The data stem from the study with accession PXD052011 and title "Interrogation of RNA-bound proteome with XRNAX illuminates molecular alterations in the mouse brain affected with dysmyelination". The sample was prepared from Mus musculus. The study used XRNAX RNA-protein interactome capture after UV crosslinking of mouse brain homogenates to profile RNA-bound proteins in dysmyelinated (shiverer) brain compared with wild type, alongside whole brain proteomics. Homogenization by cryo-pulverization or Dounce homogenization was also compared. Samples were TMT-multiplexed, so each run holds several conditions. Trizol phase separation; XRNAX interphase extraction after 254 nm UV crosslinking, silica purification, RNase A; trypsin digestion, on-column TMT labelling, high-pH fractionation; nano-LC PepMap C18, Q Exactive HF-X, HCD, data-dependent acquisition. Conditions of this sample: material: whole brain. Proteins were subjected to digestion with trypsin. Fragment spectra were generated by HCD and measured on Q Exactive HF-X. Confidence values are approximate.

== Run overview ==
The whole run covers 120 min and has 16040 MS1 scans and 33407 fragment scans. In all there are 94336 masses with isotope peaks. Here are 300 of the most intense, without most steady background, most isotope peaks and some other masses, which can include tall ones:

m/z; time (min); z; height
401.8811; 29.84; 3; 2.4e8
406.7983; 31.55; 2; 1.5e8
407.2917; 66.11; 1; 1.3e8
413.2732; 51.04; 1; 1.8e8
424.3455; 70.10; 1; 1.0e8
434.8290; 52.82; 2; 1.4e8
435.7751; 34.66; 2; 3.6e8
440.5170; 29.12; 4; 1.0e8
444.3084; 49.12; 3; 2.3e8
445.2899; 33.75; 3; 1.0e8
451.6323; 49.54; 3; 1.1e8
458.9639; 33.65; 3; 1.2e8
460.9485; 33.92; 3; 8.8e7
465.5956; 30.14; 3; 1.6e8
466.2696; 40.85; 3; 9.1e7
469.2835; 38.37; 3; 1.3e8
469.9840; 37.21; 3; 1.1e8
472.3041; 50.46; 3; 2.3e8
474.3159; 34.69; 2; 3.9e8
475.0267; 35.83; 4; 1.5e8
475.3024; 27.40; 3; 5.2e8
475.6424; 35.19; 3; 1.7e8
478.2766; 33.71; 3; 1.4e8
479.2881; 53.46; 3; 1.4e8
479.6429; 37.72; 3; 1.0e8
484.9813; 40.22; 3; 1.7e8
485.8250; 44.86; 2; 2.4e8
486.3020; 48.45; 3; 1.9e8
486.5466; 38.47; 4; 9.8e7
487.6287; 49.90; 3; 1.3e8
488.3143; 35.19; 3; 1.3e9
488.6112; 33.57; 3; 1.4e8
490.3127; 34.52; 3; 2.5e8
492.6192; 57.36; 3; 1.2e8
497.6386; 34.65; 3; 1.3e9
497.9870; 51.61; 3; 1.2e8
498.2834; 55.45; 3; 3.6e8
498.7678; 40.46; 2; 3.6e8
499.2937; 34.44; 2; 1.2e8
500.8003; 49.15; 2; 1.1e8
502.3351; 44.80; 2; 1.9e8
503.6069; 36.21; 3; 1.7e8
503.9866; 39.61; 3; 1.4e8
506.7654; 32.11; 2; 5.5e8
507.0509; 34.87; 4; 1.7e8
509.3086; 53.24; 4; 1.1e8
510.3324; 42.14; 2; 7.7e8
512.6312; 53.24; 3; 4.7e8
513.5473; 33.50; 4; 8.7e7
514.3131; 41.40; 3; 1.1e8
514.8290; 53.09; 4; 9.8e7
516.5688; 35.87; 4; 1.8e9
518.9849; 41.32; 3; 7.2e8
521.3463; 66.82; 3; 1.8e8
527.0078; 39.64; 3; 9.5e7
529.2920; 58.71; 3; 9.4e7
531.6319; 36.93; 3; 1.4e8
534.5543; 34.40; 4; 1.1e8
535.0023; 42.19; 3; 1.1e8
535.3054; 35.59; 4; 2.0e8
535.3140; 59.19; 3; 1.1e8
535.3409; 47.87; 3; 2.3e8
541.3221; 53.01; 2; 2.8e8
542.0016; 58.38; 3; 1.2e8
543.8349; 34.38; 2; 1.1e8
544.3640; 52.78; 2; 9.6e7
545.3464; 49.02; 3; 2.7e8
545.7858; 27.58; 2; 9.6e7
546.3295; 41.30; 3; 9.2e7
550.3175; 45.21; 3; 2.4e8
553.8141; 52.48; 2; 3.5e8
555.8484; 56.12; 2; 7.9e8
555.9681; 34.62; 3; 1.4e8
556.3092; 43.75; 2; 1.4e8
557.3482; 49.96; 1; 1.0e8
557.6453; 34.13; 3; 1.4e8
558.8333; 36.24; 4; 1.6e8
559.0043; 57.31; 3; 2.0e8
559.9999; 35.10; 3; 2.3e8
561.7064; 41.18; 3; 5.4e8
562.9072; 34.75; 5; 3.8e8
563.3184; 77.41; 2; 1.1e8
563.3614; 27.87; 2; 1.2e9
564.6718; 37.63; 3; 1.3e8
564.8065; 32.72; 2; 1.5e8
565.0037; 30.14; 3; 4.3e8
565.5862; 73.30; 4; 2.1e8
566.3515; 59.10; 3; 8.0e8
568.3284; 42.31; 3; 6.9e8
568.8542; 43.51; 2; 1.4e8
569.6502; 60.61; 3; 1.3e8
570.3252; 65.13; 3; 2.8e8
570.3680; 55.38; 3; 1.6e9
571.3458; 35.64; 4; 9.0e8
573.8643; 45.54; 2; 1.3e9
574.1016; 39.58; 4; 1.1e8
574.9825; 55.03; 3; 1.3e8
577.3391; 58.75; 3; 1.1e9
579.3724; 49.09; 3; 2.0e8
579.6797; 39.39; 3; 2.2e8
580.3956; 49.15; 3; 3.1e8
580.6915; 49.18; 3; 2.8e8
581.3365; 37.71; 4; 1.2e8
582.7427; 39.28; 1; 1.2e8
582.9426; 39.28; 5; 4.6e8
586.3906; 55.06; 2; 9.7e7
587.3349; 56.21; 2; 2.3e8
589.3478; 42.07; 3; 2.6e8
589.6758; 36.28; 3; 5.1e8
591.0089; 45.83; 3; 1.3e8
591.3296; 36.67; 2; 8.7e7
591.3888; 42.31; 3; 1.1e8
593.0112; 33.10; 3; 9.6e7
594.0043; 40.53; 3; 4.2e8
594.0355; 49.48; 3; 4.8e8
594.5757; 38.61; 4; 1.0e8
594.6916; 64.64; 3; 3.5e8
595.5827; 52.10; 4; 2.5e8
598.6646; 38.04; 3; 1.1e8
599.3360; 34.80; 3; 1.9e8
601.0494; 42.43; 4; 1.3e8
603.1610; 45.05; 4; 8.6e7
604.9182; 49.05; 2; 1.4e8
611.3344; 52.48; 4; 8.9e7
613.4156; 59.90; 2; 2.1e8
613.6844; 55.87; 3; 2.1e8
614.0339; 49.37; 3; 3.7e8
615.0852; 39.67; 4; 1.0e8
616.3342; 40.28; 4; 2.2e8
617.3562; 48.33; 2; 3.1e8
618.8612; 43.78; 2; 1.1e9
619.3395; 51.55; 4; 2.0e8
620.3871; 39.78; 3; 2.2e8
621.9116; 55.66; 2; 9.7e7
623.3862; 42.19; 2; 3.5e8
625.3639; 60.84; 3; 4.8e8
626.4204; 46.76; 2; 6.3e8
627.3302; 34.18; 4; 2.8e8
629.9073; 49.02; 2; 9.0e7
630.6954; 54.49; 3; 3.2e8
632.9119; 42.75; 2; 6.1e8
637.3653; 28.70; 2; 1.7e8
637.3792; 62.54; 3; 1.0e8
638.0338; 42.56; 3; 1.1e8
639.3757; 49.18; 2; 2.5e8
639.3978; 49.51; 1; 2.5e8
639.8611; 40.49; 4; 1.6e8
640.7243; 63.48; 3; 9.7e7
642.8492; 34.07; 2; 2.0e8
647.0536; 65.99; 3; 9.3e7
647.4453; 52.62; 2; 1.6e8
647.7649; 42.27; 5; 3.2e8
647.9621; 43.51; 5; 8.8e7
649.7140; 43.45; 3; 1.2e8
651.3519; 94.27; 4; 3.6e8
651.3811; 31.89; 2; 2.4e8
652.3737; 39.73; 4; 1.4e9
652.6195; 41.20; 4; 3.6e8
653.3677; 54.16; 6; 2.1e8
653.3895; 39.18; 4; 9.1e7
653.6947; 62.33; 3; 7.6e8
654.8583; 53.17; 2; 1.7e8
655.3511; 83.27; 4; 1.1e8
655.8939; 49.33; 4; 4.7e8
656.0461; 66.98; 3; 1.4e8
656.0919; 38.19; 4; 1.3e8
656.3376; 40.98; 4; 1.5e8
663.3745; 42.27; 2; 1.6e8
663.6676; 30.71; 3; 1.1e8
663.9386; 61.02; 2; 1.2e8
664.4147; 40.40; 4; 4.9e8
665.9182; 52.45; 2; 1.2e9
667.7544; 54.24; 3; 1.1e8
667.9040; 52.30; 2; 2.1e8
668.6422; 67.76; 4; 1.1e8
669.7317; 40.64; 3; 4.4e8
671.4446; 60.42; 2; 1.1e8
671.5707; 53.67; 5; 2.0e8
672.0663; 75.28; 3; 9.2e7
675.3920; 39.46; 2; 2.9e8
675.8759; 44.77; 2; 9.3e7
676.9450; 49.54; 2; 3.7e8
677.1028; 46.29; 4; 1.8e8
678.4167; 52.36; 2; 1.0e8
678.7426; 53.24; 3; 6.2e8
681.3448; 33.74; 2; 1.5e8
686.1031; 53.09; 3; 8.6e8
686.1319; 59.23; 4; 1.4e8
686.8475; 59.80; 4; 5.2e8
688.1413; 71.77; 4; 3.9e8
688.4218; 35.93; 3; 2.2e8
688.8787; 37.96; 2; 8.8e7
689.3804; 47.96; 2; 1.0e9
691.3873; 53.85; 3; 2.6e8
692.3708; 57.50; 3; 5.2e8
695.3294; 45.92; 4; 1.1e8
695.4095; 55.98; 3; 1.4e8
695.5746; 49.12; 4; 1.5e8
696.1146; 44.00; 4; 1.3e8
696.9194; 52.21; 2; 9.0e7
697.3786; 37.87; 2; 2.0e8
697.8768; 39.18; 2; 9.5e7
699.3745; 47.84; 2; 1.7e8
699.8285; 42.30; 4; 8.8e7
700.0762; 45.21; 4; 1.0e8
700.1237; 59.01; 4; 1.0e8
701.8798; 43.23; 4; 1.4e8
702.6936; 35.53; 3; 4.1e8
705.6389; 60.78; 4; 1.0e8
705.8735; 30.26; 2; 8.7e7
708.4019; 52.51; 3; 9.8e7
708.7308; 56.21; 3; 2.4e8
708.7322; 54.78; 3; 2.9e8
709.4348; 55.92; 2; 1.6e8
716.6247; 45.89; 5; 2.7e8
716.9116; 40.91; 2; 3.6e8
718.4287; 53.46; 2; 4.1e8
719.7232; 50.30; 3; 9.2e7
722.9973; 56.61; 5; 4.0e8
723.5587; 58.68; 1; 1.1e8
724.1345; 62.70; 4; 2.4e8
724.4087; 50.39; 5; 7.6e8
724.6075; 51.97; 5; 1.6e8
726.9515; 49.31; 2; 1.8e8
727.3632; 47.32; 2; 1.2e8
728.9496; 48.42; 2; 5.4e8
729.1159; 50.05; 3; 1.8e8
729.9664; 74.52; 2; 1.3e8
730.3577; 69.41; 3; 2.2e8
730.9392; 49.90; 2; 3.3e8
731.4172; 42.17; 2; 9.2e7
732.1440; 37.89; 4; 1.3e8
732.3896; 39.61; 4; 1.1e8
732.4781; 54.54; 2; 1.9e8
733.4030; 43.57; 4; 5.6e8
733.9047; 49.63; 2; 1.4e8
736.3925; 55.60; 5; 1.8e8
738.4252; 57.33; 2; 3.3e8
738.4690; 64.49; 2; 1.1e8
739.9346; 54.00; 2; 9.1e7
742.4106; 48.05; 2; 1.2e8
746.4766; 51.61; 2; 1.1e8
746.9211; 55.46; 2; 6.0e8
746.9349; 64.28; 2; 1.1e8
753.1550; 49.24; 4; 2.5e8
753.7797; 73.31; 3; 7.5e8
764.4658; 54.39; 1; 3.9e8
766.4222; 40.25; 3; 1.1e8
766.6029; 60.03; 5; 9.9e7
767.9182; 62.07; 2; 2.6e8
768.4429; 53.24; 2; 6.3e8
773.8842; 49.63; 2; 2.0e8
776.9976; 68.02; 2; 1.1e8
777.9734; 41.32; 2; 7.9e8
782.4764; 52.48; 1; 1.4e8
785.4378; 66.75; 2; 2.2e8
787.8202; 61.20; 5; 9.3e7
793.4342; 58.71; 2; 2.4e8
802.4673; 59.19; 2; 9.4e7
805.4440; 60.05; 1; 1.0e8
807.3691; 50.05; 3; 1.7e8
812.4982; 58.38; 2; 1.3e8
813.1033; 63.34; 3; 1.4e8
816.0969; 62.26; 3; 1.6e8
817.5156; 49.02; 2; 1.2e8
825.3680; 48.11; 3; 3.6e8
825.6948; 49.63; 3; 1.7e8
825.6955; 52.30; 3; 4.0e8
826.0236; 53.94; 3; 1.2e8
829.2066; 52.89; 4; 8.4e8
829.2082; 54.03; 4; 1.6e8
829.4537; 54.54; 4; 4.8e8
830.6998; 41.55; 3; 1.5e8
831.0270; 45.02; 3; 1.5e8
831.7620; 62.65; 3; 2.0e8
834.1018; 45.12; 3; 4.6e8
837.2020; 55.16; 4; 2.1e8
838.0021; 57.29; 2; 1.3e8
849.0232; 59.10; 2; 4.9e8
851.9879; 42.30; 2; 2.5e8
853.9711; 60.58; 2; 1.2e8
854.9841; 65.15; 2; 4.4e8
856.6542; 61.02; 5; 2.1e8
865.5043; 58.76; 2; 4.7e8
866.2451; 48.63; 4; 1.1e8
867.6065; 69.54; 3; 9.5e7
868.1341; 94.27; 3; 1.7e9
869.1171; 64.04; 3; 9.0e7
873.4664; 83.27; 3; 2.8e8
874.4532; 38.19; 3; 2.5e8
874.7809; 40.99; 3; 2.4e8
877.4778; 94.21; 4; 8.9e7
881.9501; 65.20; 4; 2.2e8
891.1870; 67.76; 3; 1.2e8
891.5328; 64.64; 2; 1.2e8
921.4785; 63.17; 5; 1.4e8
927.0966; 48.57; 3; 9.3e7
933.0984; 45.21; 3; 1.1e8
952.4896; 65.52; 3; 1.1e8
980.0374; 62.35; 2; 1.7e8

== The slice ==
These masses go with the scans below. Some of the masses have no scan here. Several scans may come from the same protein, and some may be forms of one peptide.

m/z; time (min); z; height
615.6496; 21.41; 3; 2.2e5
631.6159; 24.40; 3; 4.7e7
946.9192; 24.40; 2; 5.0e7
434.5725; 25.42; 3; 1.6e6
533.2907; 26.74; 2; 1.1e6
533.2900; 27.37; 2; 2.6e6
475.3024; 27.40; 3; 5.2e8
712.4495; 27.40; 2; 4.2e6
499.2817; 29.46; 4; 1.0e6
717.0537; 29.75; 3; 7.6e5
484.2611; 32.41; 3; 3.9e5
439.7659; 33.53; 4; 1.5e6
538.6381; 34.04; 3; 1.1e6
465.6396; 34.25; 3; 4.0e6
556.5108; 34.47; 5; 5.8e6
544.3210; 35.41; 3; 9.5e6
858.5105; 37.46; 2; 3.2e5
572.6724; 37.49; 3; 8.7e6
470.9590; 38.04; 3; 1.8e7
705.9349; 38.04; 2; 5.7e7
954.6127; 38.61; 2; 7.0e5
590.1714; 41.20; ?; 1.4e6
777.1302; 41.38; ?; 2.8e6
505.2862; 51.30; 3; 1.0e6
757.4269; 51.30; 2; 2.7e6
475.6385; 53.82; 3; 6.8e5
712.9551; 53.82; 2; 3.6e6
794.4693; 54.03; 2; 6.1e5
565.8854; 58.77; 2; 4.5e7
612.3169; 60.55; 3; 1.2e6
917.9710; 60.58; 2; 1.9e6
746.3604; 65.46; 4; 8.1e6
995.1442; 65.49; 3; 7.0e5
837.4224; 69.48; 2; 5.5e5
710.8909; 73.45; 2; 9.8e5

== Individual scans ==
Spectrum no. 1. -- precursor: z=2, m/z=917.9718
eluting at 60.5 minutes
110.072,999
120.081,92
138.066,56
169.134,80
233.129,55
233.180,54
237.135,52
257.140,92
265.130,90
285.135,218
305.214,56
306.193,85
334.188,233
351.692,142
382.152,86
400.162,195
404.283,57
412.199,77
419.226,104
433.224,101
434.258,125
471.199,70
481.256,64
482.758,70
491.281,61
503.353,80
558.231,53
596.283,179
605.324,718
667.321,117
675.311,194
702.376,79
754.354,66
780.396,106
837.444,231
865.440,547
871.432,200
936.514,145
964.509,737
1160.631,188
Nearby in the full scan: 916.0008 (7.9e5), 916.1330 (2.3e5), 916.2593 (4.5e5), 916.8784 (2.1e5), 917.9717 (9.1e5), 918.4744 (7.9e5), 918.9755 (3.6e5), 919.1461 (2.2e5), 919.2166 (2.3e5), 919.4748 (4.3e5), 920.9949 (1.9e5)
Matched peaks: {"675.31": "y6", "871.43": "y8 +PV", "434.26": "b1 +(tmtpro)-E", "491.28": "b2 +G", "605.32": "b3 +N", "702.38": "b4 +P", "865.44": "b5 +Y", "964.51": "b6 +V", "1160.63": "b8 +PV", "780.40": "b11(2+) +HFD", "837.44": "a5", "936.51": "a6", "237.14": "internal-VH", "257.14": "internal-HF-28", "285.14": "internal-HF", "334.19": "internal-PVH", "400.16": "internal-HFD", "471.20": "internal-HFDA", "481.26": "internal-PVHF", "596.28": "internal-PVHFD", "667.32": "internal-PVHFDA", "110.07": "imm. H", "120.08": "imm. F", "305.21": "cleaved tag"}
Suggested sequence: (tmtpro)-EGNPYVPVHFDASV
Reliability: 99%

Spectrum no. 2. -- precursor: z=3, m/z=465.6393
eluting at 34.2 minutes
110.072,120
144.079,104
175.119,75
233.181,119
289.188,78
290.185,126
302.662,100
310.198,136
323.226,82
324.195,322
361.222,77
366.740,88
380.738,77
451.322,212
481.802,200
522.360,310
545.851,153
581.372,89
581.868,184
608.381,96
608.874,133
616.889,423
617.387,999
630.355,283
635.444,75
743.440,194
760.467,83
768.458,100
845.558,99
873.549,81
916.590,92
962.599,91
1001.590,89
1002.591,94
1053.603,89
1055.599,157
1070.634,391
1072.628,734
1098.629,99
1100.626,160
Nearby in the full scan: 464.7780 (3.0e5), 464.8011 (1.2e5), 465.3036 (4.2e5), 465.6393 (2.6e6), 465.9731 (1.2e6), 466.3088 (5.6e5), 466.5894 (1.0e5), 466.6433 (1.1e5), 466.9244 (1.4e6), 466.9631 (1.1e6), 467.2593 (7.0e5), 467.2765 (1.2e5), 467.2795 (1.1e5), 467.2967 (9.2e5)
Matched peaks: {"451.32": "y1 +K(tmtpro)", "522.36": "y2 +A", "635.44": "y3 +I", "324.20": "b3(2+) +(tmtpro)-RGE", "760.47": "b4 +I", "380.74": "b4(2+)", "873.55": "b5 +I", "916.59": "y6-18", "630.36": "b3-17", "743.44": "b4-17", "845.56": "a5"}
Suggested sequence: (tmtpro)-RGEIIAK(tmtpro)
Reliability: 65%

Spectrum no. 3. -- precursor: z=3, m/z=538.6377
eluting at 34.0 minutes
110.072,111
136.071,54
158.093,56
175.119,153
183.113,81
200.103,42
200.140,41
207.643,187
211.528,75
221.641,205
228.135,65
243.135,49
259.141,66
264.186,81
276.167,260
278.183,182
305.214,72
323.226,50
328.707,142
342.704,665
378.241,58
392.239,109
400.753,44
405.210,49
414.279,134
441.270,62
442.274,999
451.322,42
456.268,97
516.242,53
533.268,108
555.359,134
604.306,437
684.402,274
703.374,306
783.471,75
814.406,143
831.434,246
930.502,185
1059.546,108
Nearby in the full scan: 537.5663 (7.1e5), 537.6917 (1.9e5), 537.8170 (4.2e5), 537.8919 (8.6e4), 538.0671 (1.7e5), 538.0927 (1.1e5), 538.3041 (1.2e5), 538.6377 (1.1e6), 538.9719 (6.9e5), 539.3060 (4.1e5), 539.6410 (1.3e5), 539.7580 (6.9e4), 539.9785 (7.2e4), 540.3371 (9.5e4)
Matched peaks: {"175.12": "y1 +R", "276.17": "y2 +T", "405.21": "y3 +E", "533.27": "y4 +Q", "604.31": "y5 +A", "703.37": "y6 +V", "831.43": "y7 +Q", "930.50": "y8 +V", "1059.55": "y9 +E", "442.27": "b1 +(tmtpro)-H", "221.64": "b1(2+)", "555.36": "b2 +I", "278.18": "b2(2+)", "684.40": "b3 +E", "342.70": "b3(2+)", "783.47": "b4 +V", "392.24": "b4(2+)", "456.27": "b5(2+) +Q", "158.09": "y1-17", "259.14": "y2-17", "516.24": "y4-17", "814.41": "y7-17", "414.28": "a1", "200.10": "internal-AQ", "200.14": "internal-VQ-28", "228.14": "internal-VQ", "243.14": "internal-IE", "110.07": "imm. H", "305.21": "cleaved tag"}
Suggested sequence: (tmtpro)-HIEVQVAQETR
Reliability: 99%

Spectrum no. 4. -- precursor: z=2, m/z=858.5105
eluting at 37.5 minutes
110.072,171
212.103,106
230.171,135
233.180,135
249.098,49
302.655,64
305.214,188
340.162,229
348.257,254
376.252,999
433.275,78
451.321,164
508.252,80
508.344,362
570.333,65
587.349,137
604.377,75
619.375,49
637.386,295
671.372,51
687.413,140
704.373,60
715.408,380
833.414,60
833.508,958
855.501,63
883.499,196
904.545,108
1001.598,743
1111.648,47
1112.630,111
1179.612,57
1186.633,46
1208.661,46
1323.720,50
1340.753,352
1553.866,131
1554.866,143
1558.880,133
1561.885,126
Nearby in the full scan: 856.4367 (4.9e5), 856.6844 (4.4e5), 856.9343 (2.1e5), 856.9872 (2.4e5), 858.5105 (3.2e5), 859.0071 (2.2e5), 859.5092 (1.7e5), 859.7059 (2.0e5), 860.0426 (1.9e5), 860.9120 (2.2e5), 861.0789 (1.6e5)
Matched peaks: {"451.32": "y1 +K(tmtpro)", "508.34": "y2 +G", "637.39": "y3 +E", "833.51": "y5 +PV", "904.55": "y6 +A", "1001.60": "y7 +P", "1340.75": "y10 +PNQ", "376.25": "b1 +(tmtpro)-A", "587.35": "b3 +PN", "715.41": "b4 +Q", "883.50": "b6 +PA", "1208.66": "b9 +PVE", "619.38": "y3-18", "1111.65": "y8-18", "1112.63": "y8-17", "1323.72": "y10-17", "348.26": "a1", "687.41": "a4", "855.50": "a6", "212.10": "internal-PN", "340.16": "internal-PNQ", "508.25": "internal-PNQPA", "305.21": "cleaved tag"}
Suggested sequence: (tmtpro)-APNQPAPVEGK(tmtpro)
Reliability: 90%

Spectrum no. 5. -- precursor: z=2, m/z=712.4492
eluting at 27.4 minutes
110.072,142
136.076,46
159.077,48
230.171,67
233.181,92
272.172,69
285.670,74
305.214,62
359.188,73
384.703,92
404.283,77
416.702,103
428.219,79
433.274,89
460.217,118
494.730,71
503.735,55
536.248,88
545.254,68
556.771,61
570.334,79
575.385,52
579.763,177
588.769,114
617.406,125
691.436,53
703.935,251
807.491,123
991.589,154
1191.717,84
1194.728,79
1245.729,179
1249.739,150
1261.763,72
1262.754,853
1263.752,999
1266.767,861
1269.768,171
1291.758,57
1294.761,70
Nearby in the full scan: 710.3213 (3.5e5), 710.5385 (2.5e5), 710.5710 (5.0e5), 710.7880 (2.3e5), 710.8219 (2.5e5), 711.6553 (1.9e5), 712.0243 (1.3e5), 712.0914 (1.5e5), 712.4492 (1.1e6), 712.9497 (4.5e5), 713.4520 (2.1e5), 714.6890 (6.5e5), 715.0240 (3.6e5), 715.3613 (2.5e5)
Matched peaks: {"807.49": "y5", "404.28": "b1 +(tmtpro)-V", "617.41": "b3 +GR", "703.94": "parent-17(2+)", "305.21": "cleaved tag"}
Suggested sequence: (tmtpro)-VGRPTASK(tmtpro)
Reliability: 90%

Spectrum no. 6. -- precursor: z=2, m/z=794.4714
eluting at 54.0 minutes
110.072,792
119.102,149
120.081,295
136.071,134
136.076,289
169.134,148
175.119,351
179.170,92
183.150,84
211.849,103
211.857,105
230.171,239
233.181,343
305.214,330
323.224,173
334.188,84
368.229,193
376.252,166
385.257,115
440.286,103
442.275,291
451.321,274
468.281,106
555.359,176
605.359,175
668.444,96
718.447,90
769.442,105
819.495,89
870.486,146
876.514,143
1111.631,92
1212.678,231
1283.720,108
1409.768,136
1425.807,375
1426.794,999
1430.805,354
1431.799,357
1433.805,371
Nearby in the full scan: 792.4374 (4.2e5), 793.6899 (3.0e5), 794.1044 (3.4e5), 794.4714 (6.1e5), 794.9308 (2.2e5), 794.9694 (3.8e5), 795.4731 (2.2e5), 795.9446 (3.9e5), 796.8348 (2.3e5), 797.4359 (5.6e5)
Matched peaks: {"175.12": "y1 +R", "385.26": "y3 +PI", "769.44": "y7", "870.49": "y8 +T", "1111.63": "y10 +QL", "1212.68": "y11 +T", "376.25": "b1 +(tmtpro)-A", "605.36": "b3 +TQ", "718.45": "b4 +L", "819.50": "b5 +T", "876.51": "b6 +G", "368.23": "y3-17", "305.21": "cleaved tag"}
Suggested sequence: (tmtpro)-ATQLTGPVMPIR
Reliability: 99%

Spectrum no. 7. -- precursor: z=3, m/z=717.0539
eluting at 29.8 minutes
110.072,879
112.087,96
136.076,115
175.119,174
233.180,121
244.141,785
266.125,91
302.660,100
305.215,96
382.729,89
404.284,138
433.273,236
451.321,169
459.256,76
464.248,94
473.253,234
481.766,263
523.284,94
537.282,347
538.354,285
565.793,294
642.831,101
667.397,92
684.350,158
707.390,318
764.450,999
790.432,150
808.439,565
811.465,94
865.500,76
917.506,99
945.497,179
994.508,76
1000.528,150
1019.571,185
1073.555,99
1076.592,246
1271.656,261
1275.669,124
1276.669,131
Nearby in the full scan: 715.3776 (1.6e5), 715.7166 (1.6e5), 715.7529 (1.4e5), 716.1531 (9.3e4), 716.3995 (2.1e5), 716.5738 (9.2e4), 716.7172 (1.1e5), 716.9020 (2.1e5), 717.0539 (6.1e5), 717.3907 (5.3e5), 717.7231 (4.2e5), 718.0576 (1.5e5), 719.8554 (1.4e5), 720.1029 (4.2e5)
Matched peaks: {"451.32": "y1 +K(tmtpro)", "538.35": "y2 +S", "667.40": "y3 +E", "764.45": "y4 +P", "382.73": "y4(2+)", "865.50": "y5 +T", "1019.57": "y7 +PG", "1076.59": "y8 +G", "404.28": "b1 +(tmtpro)-V", "707.39": "b4 +SSE", "808.44": "b5 +T", "945.50": "b6 +H", "473.25": "b6(2+)", "1073.56": "b7 +Q", "537.28": "b7(2+)", "565.79": "b8(2+) +G", "642.83": "b10(2+) +PG", "790.43": "b5-18", "464.25": "b6-18(2+)", "684.35": "b11-18(2+)", "917.51": "a6", "266.13": "internal-HQ", "110.07": "imm. H", "305.22": "cleaved tag"}
Suggested sequence: (tmtpro)-VSSETHQGPGTPESK(tmtpro)
Reliability: 99%

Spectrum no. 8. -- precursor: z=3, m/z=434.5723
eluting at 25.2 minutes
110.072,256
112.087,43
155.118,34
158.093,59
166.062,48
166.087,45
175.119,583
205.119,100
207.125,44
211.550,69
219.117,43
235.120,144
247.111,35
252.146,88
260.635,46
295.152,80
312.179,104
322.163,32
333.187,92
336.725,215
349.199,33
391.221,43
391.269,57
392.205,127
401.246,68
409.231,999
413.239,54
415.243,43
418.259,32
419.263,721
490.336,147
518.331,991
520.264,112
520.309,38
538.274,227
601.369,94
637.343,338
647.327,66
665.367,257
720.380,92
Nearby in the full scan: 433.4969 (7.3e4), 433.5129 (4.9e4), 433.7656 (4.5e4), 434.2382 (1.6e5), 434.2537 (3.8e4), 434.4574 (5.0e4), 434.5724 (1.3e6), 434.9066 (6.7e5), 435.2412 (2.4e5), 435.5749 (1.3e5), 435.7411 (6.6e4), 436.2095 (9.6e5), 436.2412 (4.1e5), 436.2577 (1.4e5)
Matched peaks: {"175.12": "y1 +R", "312.18": "y2 +H", "409.23": "y3 +P", "205.12": "y3(2+)", "538.27": "y4 +E", "637.34": "y5 +V", "419.26": "b1 +(tmtpro)-N", "518.33": "b2 +V", "665.37": "b3 +M(ox)", "158.09": "y1-17", "295.15": "y2-17", "391.22": "y3-18", "392.21": "y3-17", "520.26": "y4-18", "260.64": "y4-18(2+)", "720.38": "y6-64", "601.37": "b3-64", "490.34": "a2", "413.24": "parent-64(3+)", "207.13": "internal-PH-28", "219.12": "internal-VM(ox)-28", "235.12": "internal-PH", "247.11": "internal-VM(ox)", "110.07": "imm. H", "112.09": "imm. R-17"}
Suggested sequence: (tmtpro)-NVM(ox)VEPHR
Reliability: 99%

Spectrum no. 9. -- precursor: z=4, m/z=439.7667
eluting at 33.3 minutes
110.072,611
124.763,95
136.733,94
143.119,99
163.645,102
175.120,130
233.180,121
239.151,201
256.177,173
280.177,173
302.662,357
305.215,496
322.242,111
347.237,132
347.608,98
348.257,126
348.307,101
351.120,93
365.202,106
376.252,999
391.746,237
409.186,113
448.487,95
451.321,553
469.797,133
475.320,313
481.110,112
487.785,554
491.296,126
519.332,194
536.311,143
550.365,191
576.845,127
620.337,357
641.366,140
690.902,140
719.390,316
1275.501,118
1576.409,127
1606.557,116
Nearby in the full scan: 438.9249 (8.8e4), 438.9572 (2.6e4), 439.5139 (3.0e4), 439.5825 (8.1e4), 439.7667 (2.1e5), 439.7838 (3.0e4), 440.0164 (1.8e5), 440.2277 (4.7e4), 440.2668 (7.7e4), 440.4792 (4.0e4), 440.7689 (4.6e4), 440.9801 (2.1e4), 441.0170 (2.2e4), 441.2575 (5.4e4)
Matched peaks: {"451.32": "y1 +K(tmtpro)", "391.75": "y4(2+) +PPH", "469.80": "y5(2+) +R", "519.33": "y6(2+) +V", "576.85": "y7(2+) +D", "641.37": "y8(2+) +E", "690.90": "y9(2+) +V", "376.25": "b1 +(tmtpro)-A", "475.32": "b2 +V", "719.39": "b4 +ED", "487.79": "b6(2+) +VR", "536.31": "b7(2+) +P", "348.26": "a1", "256.18": "internal-VR", "110.07": "imm. H", "305.22": "cleaved tag"}
Suggested sequence: (tmtpro)-AVEDVRPPHK(tmtpro)
Reliability: 99%

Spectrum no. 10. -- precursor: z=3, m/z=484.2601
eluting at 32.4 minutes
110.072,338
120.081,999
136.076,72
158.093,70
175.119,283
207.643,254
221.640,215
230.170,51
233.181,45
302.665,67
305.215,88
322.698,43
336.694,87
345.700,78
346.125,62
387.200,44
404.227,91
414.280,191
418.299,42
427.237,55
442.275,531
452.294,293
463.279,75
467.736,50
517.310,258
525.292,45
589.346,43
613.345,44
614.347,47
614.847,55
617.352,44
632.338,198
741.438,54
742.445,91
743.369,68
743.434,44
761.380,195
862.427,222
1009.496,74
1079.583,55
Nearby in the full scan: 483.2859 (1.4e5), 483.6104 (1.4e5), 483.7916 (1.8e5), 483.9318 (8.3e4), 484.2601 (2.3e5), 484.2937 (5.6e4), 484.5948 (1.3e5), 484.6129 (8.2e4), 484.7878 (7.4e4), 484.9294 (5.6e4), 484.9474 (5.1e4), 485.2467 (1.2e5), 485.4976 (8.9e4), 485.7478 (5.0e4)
Matched peaks: {"175.12": "y1 +R", "404.23": "y3 +QT", "517.31": "y4 +I", "632.34": "y5 +D", "761.38": "y6 +E", "862.43": "y7 +T", "1009.50": "y8 +F", "442.28": "b1 +(tmtpro)-H", "221.64": "b1(2+)", "589.35": "b2 +F", "345.70": "b3(2+) +T", "467.74": "b5(2+) +ED", "158.09": "y1-17", "387.20": "y3-17", "743.37": "y6-18", "336.69": "b3-18(2+)", "414.28": "a1", "346.13": "internal-TED", "110.07": "imm. H", "120.08": "imm. F", "305.22": "cleaved tag"}
Suggested sequence: (tmtpro)-HFTEDIQTR
Reliability: 99%

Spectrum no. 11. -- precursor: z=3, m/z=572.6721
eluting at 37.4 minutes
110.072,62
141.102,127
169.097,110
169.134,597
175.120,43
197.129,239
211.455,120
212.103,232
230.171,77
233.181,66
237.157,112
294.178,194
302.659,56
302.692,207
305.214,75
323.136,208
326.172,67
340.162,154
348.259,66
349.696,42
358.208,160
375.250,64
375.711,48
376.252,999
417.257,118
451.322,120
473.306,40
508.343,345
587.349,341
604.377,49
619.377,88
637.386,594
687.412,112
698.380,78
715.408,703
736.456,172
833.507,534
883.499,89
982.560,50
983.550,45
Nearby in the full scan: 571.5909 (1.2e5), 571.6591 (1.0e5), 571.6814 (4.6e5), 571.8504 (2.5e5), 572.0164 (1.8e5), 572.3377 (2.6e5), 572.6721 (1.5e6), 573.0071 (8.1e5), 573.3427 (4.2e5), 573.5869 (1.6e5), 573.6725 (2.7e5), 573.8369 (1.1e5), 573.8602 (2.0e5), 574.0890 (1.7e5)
Same neutral mass as scan 4, at another charge and at about the same time. Shared peaks include scan 4's b1, b3, b4, b6, y1, y2, y3 and y5.
Matched peaks: {"451.32": "y1 +K(tmtpro)", "508.34": "y2 +G", "637.39": "y3 +E", "736.46": "y4 +V", "833.51": "y5 +P", "417.26": "y5(2+)", "376.25": "b1 +(tmtpro)-A", "473.31": "b2 +P", "587.35": "b3 +N", "715.41": "b4 +Q", "883.50": "b6 +PA", "619.38": "y3-18", "698.38": "b4-17", "348.26": "a1", "687.41": "a4", "141.10": "internal-PA-28", "169.10": "internal-PA", "169.13": "internal-PV-28", "197.13": "internal-PV", "212.10": "internal-PN", "326.17": "internal-PVE", "340.16": "internal-PNQ", "305.21": "cleaved tag"}
Suggested sequence: (tmtpro)-APNQPAPVEGK(tmtpro)
Reliability: 99%

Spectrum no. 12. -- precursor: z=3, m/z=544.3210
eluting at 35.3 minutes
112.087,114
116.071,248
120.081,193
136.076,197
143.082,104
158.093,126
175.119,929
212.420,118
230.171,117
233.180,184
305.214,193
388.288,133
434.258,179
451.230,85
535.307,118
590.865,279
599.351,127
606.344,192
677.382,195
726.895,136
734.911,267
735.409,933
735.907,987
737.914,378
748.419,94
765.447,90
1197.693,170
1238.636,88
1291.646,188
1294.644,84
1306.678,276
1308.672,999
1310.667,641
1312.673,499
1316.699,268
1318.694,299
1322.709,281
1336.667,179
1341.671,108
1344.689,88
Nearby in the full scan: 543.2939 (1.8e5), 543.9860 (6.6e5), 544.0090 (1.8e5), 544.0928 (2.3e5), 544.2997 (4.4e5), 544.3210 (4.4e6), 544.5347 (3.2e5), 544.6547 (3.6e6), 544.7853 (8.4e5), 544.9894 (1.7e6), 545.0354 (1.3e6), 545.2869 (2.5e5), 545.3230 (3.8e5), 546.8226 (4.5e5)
Matched peaks: {"175.12": "y1 +R", "451.23": "y3 +FE", "1197.69": "y8", "599.35": "y8(2+)", "434.26": "b1 +(tmtpro)-E", "535.31": "b2 +T", "606.34": "b3 +A", "677.38": "b4 +A", "748.42": "b5 +A", "590.87": "b6(2+) +K(tmtpro)", "158.09": "y1-17", "112.09": "imm. R-17", "120.08": "imm. F", "305.21": "cleaved tag"}
Suggested sequence: (tmtpro)-ETAAAK(tmtpro)FER
Reliability: 99%

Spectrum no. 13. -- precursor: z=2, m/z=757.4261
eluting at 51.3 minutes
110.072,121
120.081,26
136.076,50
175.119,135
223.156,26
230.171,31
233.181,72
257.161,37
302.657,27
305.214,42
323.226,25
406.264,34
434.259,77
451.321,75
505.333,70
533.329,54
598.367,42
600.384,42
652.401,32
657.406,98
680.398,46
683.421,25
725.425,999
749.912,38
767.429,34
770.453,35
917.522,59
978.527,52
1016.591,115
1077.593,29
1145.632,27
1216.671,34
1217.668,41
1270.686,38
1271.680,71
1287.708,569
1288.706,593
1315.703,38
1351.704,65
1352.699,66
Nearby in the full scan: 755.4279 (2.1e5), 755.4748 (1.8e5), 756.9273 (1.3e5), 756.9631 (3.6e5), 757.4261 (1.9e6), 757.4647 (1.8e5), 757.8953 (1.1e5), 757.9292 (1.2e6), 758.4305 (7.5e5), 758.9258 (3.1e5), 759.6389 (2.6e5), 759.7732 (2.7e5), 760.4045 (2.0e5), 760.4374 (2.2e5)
Matched peaks: {"175.12": "y1 +R", "600.38": "y6", "434.26": "b1 +(tmtpro)-E", "533.33": "b2 +V", "680.40": "b3 +F", "767.43": "b4 +S", "257.16": "y2-17", "683.42": "y7-64", "770.45": "y8-64", "917.52": "y9-64", "1016.59": "y10-64", "978.53": "b7-64", "1077.59": "b8-64", "406.26": "a1", "505.33": "a2", "652.40": "a3", "725.43": "parent-64(2+)", "120.08": "imm. F", "305.21": "cleaved tag"}
Suggested sequence: (tmtpro)-EVFSM(ox)AGVVVR
Reliability: 90%

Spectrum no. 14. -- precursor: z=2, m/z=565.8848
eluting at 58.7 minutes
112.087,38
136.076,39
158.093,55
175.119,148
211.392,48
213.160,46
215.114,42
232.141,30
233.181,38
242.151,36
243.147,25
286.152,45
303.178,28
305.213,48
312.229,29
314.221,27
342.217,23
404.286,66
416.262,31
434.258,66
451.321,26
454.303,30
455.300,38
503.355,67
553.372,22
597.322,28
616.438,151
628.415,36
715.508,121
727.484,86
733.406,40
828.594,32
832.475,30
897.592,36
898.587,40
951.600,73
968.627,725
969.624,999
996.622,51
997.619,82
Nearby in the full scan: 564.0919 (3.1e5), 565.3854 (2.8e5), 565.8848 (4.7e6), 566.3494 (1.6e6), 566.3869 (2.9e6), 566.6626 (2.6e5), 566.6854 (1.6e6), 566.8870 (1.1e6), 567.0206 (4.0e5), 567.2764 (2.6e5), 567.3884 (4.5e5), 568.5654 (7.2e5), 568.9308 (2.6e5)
Matched peaks: {"175.12": "y1 +R", "232.14": "y2 +G", "303.18": "y3 +A", "416.26": "y4 +L", "628.42": "y6 +LV", "727.48": "y7 +V", "404.29": "b1 +(tmtpro)-V", "503.36": "b2 +V", "616.44": "b3 +L", "715.51": "b4 +V", "828.59": "b5 +L", "158.09": "y1-17", "215.11": "y2-17", "286.15": "y3-17", "242.15": "internal-LAG", "312.23": "internal-VLV", "112.09": "imm. R-17", "305.21": "cleaved tag"}
Suggested sequence: (tmtpro)-VVLVLAGR
Reliability: 99%

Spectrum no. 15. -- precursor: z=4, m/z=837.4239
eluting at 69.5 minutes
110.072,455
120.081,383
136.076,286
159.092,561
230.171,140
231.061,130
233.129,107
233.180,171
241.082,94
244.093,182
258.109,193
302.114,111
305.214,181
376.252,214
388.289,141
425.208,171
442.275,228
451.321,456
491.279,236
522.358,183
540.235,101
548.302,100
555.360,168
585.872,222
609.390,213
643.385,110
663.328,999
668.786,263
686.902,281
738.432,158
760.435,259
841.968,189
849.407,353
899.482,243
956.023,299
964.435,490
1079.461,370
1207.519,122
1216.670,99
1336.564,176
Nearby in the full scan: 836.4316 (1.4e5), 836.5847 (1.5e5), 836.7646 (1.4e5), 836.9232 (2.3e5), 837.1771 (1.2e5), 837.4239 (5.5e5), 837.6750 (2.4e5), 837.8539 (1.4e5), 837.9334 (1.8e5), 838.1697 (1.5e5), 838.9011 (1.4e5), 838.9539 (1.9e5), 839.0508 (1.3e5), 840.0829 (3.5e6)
Matched peaks: {"451.32": "y1 +K(tmtpro)", "522.36": "y2 +A", "609.39": "y3 +S", "738.43": "y4 +E", "585.87": "y5(2+) +K(tmtpro)", "643.39": "y6(2+) +D", "686.90": "y7(2+) +S", "760.44": "y8(2+) +F", "841.97": "y9(2+) +Y", "899.48": "y10(2+) +D", "956.02": "y11(2+) +L", "376.25": "b1 +(tmtpro)-A", "491.28": "b2 +D", "548.30": "b3 +G", "663.33": "b4 +D", "849.41": "b5 +W", "964.44": "b6 +D", "1079.46": "b7 +D", "1207.52": "b8 +Q", "1336.56": "b9 +E", "231.06": "internal-DD", "244.09": "internal-DQ", "258.11": "internal-QE", "302.11": "internal-DW", "120.08": "imm. F", "136.08": "imm. Y", "159.09": "imm. W", "305.21": "cleaved tag"}
Suggested sequence: (tmtpro)-ADGDWDDQEVLDYFSDK(tmtpro)ESAK(tmtpro) isolated at M+1
Reliability: 99%

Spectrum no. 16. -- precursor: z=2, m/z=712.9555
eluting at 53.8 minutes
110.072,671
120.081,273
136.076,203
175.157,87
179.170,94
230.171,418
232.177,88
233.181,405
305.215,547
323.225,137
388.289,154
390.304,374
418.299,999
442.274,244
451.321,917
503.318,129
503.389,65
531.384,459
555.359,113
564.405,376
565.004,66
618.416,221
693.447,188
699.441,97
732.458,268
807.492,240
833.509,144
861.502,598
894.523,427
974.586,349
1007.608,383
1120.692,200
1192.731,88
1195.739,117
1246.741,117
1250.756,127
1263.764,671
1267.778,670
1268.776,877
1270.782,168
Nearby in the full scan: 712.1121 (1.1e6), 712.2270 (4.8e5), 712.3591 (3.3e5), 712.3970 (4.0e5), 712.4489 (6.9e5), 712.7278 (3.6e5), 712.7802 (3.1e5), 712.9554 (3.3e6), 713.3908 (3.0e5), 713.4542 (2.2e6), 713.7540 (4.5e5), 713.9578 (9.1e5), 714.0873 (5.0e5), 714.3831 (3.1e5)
Matched peaks: {"451.32": "y1 +K(tmtpro)", "564.41": "y2 +L", "693.45": "y3 +E", "807.49": "y4 +N", "894.52": "y5 +S", "1007.61": "y6 +L", "418.30": "b1 +(tmtpro)-L", "531.38": "b2 +L", "618.42": "b3 +S", "732.46": "b4 +N", "861.50": "b5 +E", "974.59": "b6 +L", "390.30": "a1", "503.39": "a2", "833.51": "a5", "305.22": "cleaved tag"}
Suggested sequence: (tmtpro)-LLSNELK(tmtpro)
Reliability: 99%

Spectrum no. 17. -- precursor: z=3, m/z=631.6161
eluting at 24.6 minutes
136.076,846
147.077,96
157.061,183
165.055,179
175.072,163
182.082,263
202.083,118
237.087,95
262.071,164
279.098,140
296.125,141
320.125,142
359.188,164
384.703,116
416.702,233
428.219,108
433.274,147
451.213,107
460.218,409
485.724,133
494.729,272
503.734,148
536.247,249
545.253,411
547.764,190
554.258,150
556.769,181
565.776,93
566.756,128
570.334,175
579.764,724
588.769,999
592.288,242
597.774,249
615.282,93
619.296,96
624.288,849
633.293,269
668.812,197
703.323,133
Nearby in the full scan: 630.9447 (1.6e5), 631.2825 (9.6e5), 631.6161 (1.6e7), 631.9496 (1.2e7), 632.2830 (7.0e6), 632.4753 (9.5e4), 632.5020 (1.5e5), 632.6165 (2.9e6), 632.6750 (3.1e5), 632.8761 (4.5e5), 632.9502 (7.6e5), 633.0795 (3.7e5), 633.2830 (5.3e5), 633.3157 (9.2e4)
Matched peaks: {"182.08": "y1 +Y", "296.13": "y2 +N", "433.27": "b1 +(tmtpro)-Q", "570.33": "b2 +H", "359.19": "b3(2+) +M(ox)", "416.70": "b4(2+) +D", "460.22": "b5(2+) +S", "503.73": "b6(2+) +S", "554.26": "b7(2+) +T", "597.77": "b8(2+) +S", "633.29": "b9(2+) +A", "668.81": "b10(2+) +A", "279.10": "y2-17", "451.21": "b5-18(2+)", "494.73": "b6-18(2+)", "545.25": "b7-18(2+)", "588.77": "b8-18(2+)", "624.29": "b9-18(2+)", "703.32": "b11-18(2+)", "147.08": "internal-SS-28", "157.06": "internal-SS-18", "175.07": "internal-SS", "202.08": "internal-SN", "136.08": "imm. Y"}
Suggested sequence: (tmtpro)-QHM(ox)DSSTSAASSSNY
Reliability: 99%

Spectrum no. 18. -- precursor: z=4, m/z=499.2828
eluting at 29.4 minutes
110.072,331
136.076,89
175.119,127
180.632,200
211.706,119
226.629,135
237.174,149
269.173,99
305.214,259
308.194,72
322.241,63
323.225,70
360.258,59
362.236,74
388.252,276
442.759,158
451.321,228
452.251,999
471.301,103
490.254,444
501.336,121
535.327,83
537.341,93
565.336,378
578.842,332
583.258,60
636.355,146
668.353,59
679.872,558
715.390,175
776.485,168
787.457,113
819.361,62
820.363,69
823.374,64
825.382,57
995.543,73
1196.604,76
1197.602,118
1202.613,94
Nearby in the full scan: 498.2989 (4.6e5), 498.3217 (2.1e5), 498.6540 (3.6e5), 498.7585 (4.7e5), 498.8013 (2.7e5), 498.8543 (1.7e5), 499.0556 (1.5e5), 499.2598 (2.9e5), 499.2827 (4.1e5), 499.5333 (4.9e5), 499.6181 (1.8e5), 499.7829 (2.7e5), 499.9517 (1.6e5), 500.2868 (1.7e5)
Matched peaks: {"451.32": "y1 +K(tmtpro)", "776.49": "y4 +PEV", "535.33": "y6(2+) +HR", "578.84": "y7(2+) +S", "636.36": "y8(2+) +D", "679.87": "y9(2+) +S", "715.39": "y10(2+) +A", "452.25": "b1 +(tmtpro)-M(ox)", "565.34": "b2 +I", "501.34": "b2-64", "537.34": "a2", "110.07": "imm. H", "305.21": "cleaved tag"}
Suggested sequence: (tmtpro)-M(ox)IASDSHRPEVK(tmtpro)
Reliability: 99%

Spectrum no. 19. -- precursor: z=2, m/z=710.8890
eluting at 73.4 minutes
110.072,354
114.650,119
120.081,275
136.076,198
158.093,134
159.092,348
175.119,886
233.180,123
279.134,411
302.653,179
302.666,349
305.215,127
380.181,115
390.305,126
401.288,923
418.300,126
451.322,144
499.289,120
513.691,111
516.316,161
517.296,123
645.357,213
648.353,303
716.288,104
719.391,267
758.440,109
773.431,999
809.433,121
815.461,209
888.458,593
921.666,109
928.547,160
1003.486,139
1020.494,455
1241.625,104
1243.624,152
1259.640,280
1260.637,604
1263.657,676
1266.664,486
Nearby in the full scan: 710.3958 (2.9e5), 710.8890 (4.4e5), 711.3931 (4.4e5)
Matched peaks: {"175.12": "y1 +R", "401.29": "y3 +LL", "516.32": "y4 +D", "773.43": "y6 +AW", "888.46": "y7 +D", "1003.49": "y8 +D", "418.30": "b1 +(tmtpro)-L", "648.35": "b3 +DD", "719.39": "b4 +A", "1020.49": "b6 +WD", "158.09": "y1-17", "499.29": "y4-17", "390.31": "a1", "159.09": "imm. W", "305.22": "cleaved tag"}
Suggested sequence: (tmtpro)-LDDAWDLLR
Reliability: 90%

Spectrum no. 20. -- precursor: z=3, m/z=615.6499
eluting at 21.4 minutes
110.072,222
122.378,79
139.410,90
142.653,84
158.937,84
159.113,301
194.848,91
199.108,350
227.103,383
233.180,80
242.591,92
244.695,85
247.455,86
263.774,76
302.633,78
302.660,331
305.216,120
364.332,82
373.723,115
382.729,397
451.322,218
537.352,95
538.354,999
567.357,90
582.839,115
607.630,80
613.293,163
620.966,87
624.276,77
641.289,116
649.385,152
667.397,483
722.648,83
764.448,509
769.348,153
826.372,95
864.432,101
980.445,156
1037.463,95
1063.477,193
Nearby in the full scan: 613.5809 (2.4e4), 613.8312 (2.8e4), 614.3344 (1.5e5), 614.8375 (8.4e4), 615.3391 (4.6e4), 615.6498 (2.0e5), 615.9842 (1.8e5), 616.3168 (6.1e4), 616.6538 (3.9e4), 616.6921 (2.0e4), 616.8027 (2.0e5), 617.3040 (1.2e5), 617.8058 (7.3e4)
Against scan 7, this peptide measures about 304.21 Da lighter. The peaks in common include that scan's y1, y2, y3, y4 and y4(2+). Shifted by that mass: that scan's b6 to 641.29, b7 to 769.35.
Matched peaks: {"451.32": "y1 +K(tmtpro)", "538.35": "y2 +S", "667.40": "y3 +E", "764.45": "y4 +P", "382.73": "y4(2+)", "641.29": "b6", "769.35": "b7 +Q", "826.37": "b8 +G", "980.45": "b10 +PG", "649.39": "y3-18", "373.72": "y4-18(2+)", "864.43": "y14-18(2+)", "1063.48": "b11-18", "159.11": "a2", "613.29": "a6", "199.11": "internal-TP", "227.10": "internal-PE", "110.07": "imm. H", "305.22": "cleaved tag"}
Suggested sequence: VSSETHQGPGTPESK(tmtpro)
Reliability: 99%

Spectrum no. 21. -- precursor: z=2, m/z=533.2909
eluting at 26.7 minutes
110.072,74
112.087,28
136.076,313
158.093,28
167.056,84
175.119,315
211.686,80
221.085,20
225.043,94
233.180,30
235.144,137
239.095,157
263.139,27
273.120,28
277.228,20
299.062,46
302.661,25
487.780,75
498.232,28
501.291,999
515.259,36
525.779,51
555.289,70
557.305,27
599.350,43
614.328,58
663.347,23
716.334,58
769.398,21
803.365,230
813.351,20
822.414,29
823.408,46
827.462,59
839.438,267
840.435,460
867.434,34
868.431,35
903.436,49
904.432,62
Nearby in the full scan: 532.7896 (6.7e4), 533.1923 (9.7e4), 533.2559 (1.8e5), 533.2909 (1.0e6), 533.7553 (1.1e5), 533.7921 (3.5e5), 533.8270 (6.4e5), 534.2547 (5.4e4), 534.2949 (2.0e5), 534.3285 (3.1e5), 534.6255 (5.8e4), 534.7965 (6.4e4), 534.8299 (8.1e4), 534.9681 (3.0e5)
Matched peaks: {"175.12": "y1 +R", "557.31": "y5", "614.33": "y6 +G", "663.35": "b4", "158.09": "y1-17", "273.12": "y2-17", "599.35": "b4-64", "827.46": "b6-64", "501.29": "parent-64(2+)", "112.09": "imm. R-17"}
Suggested sequence: (tmtpro)-M(ox)GPGIDR
Reliability: 80%
Next best: (tmtpro)-M(ox)GPGVER - 5%
Another sequence also explains some of the peaks.

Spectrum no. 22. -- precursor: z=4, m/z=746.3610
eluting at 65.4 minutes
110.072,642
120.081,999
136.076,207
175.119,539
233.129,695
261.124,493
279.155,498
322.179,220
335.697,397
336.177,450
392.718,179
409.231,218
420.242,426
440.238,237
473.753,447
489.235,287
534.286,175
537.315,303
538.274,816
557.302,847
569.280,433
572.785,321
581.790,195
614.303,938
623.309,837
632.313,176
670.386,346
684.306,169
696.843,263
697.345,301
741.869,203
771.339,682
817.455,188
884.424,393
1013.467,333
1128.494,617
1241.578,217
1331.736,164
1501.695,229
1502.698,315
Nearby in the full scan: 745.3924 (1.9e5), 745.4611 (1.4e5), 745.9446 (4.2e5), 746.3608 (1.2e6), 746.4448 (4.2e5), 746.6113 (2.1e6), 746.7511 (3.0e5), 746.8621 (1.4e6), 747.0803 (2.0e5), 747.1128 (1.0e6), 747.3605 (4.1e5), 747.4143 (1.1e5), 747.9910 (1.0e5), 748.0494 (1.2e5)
Matched peaks: {"175.12": "y1 +R", "440.24": "y3 +QH", "569.28": "y4 +E", "684.31": "y5 +D", "771.34": "y6 +S", "884.42": "y7 +L", "1013.47": "y8 +E", "1128.49": "y9 +D", "1241.58": "y10 +I", "1501.70": "y12 +PY", "420.24": "b1 +(tmtpro)-D", "557.30": "b2 +H", "279.16": "b2(2+)", "670.39": "b3 +L", "335.70": "b3(2+)", "817.46": "b4 +F", "409.23": "b4(2+)", "473.75": "b5(2+) +E", "538.27": "b6(2+) +E", "581.79": "b7(2+) +S", "632.31": "b8(2+) +T", "572.79": "b7-18(2+)", "623.31": "b8-18(2+)", "696.84": "b9-18(2+)", "233.13": "internal-PY-28", "261.12": "internal-PY", "489.24": "internal-PYID", "110.07": "imm. H", "120.08": "imm. F", "136.08": "imm. Y", "697.35": "b9-18(2+) iso1", "1502.70": "y12 iso1"}
Suggested sequence: (tmtpro)-DHLFEESTFAPYIDELSDEQHR
Reliability: 99%

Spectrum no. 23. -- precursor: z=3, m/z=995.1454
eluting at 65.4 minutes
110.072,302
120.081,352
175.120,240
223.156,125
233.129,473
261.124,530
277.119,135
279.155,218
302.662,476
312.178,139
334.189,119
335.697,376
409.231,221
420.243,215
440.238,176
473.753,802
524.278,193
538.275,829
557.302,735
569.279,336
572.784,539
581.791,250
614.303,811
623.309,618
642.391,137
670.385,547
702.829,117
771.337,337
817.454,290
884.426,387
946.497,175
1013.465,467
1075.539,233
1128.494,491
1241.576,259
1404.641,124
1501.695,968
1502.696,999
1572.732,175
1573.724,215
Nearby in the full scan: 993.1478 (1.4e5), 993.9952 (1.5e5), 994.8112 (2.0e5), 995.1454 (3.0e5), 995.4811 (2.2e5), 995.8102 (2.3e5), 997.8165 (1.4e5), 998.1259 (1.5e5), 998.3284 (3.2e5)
Matched peaks: {"175.12": "y1 +R", "312.18": "y2 +H", "440.24": "y3 +Q", "569.28": "y4 +E", "771.34": "y6 +SD", "884.43": "y7 +L", "1013.47": "y8 +E", "1128.49": "y9 +D", "1241.58": "y10 +I", "1404.64": "y11 +Y", "702.83": "y11(2+)", "1501.70": "y12 +P", "1572.73": "y13 +A", "420.24": "b1 +(tmtpro)-D", "557.30": "b2 +H", "279.16": "b2(2+)", "670.39": "b3 +L", "335.70": "b3(2+)", "817.45": "b4 +F", "409.23": "b4(2+)", "946.50": "b5 +E", "473.75": "b5(2+)", "1075.54": "b6 +E", "538.28": "b6(2+)", "581.79": "b7(2+) +S", "572.78": "b7-18(2+)", "623.31": "b8-18(2+)", "642.39": "a3", "233.13": "internal-PY-28", "261.12": "internal-PY", "277.12": "internal-FE", "110.07": "imm. H", "120.08": "imm. F", "1502.70": "y12 iso1", "1573.72": "y13 iso1"}
Suggested sequence: (tmtpro)-DHLFEESTFAPYIDELSDEQHR isolated at M+1
Reliability: 99%

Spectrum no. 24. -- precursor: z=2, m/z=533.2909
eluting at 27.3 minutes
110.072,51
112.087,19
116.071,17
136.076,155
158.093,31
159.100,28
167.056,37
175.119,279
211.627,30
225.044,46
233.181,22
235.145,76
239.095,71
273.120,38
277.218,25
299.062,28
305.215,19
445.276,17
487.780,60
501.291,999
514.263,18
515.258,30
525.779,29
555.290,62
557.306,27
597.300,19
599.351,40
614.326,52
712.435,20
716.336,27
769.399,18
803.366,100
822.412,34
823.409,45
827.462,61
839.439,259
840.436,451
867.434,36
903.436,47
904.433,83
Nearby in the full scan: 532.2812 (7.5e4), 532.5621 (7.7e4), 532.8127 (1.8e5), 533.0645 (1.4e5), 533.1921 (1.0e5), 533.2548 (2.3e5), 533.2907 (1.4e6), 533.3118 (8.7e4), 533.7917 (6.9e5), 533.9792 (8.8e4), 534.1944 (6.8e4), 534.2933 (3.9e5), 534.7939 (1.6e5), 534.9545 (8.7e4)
Matched peaks: {"175.12": "y1 +R", "557.31": "y5", "614.33": "y6 +G", "158.09": "y1-17", "273.12": "y2-17", "597.30": "y6-17", "445.28": "b2-64", "599.35": "b4-64", "712.44": "b5-64", "827.46": "b6-64", "501.29": "parent-64(2+)", "112.09": "imm. R-17", "305.22": "cleaved tag"}
Suggested sequence: (tmtpro)-M(ox)GPGIDR
Reliability: 75%
Next best: (tmtpro)-M(ox)GPGVER - 5%
Another sequence also explains some of the peaks.

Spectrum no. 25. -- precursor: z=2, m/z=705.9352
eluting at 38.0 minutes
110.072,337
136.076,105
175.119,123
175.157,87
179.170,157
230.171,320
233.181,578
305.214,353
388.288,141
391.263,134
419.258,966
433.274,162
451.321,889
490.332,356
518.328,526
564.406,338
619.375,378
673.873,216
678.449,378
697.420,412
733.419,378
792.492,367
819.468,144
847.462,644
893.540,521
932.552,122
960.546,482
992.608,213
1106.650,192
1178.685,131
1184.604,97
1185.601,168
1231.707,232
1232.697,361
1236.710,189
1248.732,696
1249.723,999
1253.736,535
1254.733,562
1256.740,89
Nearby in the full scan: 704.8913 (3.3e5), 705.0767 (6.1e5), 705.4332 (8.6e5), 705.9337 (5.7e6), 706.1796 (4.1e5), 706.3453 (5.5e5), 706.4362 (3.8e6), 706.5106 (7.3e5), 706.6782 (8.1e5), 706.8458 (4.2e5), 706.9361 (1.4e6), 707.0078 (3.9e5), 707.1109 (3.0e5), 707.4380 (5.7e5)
Matched peaks: {"451.32": "y1 +K(tmtpro)", "564.41": "y2 +L", "678.45": "y3 +N", "792.49": "y4 +N", "893.54": "y5 +T", "992.61": "y6 +V", "419.26": "b1 +(tmtpro)-N", "518.33": "b2 +V", "619.38": "b3 +T", "733.42": "b4 +N", "847.46": "b5 +N", "960.55": "b6 +L", "391.26": "a1", "490.33": "a2", "819.47": "a5", "932.55": "a6", "697.42": "parent-17(2+)", "305.21": "cleaved tag"}
Suggested sequence: (tmtpro)-NVTNNLK(tmtpro)
Reliability: 99%

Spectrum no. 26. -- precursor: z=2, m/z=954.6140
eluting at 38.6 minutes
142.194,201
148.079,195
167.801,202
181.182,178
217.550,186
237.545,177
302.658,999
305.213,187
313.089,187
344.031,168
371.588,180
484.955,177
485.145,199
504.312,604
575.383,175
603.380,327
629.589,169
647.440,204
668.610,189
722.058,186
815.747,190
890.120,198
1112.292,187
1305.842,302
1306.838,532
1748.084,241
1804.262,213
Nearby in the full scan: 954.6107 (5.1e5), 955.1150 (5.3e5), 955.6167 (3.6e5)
Matched peaks: {"647.44": "y3 +PVK(tmtpro)", "1305.84": "y6 +PEK(tmtpro)", "504.31": "b2 +(tmtpro)-QA", "603.38": "b3 +V", "575.38": "a3", "305.21": "cleaved tag"}
Suggested sequence: (tmtpro)-QAVPEK(tmtpro)PVK(tmtpro)
Reliability: 90%

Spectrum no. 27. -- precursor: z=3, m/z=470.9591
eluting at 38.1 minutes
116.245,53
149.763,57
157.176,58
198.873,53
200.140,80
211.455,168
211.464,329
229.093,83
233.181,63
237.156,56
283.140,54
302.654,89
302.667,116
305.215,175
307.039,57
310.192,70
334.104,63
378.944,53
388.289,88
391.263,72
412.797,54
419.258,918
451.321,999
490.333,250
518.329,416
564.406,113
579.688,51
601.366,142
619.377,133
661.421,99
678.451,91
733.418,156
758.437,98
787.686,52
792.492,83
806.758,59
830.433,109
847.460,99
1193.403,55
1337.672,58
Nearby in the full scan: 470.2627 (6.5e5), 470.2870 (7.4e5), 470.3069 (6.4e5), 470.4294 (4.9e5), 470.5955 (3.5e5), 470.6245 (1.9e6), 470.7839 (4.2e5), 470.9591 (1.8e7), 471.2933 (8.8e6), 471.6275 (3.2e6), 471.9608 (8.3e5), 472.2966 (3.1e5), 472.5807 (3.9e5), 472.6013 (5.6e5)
Same neutral mass as scan 25, at another charge and at about the same time. Recurring here: that scan's b2, b3, b4, b5, y1, y2, y3 and y4.
Matched peaks: {"451.32": "y1 +K(tmtpro)", "564.41": "y2 +L", "678.45": "y3 +N", "792.49": "y4 +N", "419.26": "b1 +(tmtpro)-N", "518.33": "b2 +V", "619.38": "b3 +T", "733.42": "b4 +N", "847.46": "b5 +N", "661.42": "y3-17", "601.37": "b3-18", "830.43": "b5-17", "391.26": "a1", "490.33": "a2", "229.09": "internal-NN", "305.22": "cleaved tag"}
Suggested sequence: (tmtpro)-NVTNNLK(tmtpro)
Reliability: 99%

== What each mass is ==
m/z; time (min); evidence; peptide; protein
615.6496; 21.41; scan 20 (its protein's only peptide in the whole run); VSSETHQGPGTPESK(tmtpro); Numa1 (rests on one peptide)
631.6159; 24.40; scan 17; (tmtpro)-QHM(ox)DSSTSAASSSNY; RNASE1 of Bos taurus, a contaminant
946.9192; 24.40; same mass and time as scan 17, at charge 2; (tmtpro)-QHM(ox)DSSTSAASSSNY; RNASE1 of Bos taurus, a contaminant
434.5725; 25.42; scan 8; (tmtpro)-NVM(ox)VEPHR; Fbl
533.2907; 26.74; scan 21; (tmtpro)-M(ox)GPGIDR (uncertain); Hnrnpm, if the peptide is right
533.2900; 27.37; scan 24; (tmtpro)-M(ox)GPGIDR (uncertain); Hnrnpm, if the peptide is right
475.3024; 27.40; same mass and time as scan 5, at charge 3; (tmtpro)-VGRPTASK(tmtpro); Nucks1
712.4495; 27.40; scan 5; (tmtpro)-VGRPTASK(tmtpro); Nucks1
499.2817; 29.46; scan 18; (tmtpro)-M(ox)IASDSHRPEVK(tmtpro); Bclaf1
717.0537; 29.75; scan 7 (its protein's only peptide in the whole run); (tmtpro)-VSSETHQGPGTPESK(tmtpro); Numa1 (rests on one peptide)
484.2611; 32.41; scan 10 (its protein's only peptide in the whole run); (tmtpro)-HFTEDIQTR; Srpk1 (or a close relative) (rests on one peptide)
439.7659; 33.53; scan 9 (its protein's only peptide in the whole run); (tmtpro)-AVEDVRPPHK(tmtpro); Map4k4 (rests on one peptide)
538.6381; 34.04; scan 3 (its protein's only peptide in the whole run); (tmtpro)-HIEVQVAQETR; Spag9 (rests on one peptide)
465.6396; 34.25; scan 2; (tmtpro)-RGEIIAK(tmtpro) (uncertain); Hnrnpm, if the peptide is right
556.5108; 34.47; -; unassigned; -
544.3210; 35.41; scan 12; (tmtpro)-ETAAAK(tmtpro)FER; RNASE1 of Bos taurus, a contaminant
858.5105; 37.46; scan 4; (tmtpro)-APNQPAPVEGK(tmtpro); Rtn1
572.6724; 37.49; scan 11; (tmtpro)-APNQPAPVEGK(tmtpro); Rtn1
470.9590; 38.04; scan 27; (tmtpro)-NVTNNLK(tmtpro); Tpm3 (or a close relative)
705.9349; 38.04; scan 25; (tmtpro)-NVTNNLK(tmtpro); Tpm3 (or a close relative)
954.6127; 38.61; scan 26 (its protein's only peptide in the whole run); (tmtpro)-QAVPEK(tmtpro)PVK(tmtpro); Sub1 (rests on one peptide)
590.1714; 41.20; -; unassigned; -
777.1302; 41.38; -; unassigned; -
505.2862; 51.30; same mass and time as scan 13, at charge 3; (tmtpro)-EVFSM(ox)AGVVVR; Hnrnpm
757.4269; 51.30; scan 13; (tmtpro)-EVFSM(ox)AGVVVR; Hnrnpm
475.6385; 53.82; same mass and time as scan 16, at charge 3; (tmtpro)-LLSNELK(tmtpro); Tpm3
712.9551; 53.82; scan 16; (tmtpro)-LLSNELK(tmtpro); Tpm3
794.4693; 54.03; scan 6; (tmtpro)-ATQLTGPVMPIR; Rpl13
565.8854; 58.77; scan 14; (tmtpro)-VVLVLAGR; Rpl27
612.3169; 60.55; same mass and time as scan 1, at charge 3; (tmtpro)-EGNPYVPVHFDASV; RNASE1 of Bos taurus, a contaminant
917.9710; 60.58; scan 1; (tmtpro)-EGNPYVPVHFDASV; RNASE1 of Bos taurus, a contaminant
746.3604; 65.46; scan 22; (tmtpro)-DHLFEESTFAPYIDELSDEQHR; Rtn1
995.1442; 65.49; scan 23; (tmtpro)-DHLFEESTFAPYIDELSDEQHR isolated at M+1; Rtn1
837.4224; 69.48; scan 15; (tmtpro)-ADGDWDDQEVLDYFSDK(tmtpro)ESAK(tmtpro) isolated at M+1; Bclaf1
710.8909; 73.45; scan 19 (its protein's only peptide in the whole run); (tmtpro)-LDDAWDLLR; Lama2 (rests on one peptide)

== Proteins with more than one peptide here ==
- Scans 1, 12 and 17: 3 peptides of Ribonuclease pancreatic (RNASE1, P61823, Bos taurus), a common contaminant. These scans cover residues 28-51 and 137-150 of its 150 residues.
- Scans 4, 11, 22 and 23: 2 peptides of Reticulon-1 (Rtn1, Q8K0T0). These scans cover residues 238-248 and 252-273 of its 780 residues.
- Scans 15 and 18: 2 peptides of Bcl-2-associated transcription factor 1 (Bclaf1, Q8K019). These scans cover residues 369-389 and 535-546 of its 919 residues.
- Scans 16, 25 and 27: 2 peptides of Tropomyosin 3, gamma (Tpm3, D3Z6I8). These scans cover residues 163-169 and 233-239 of its 247 residues. 1 of the peptides could also come from a close relative.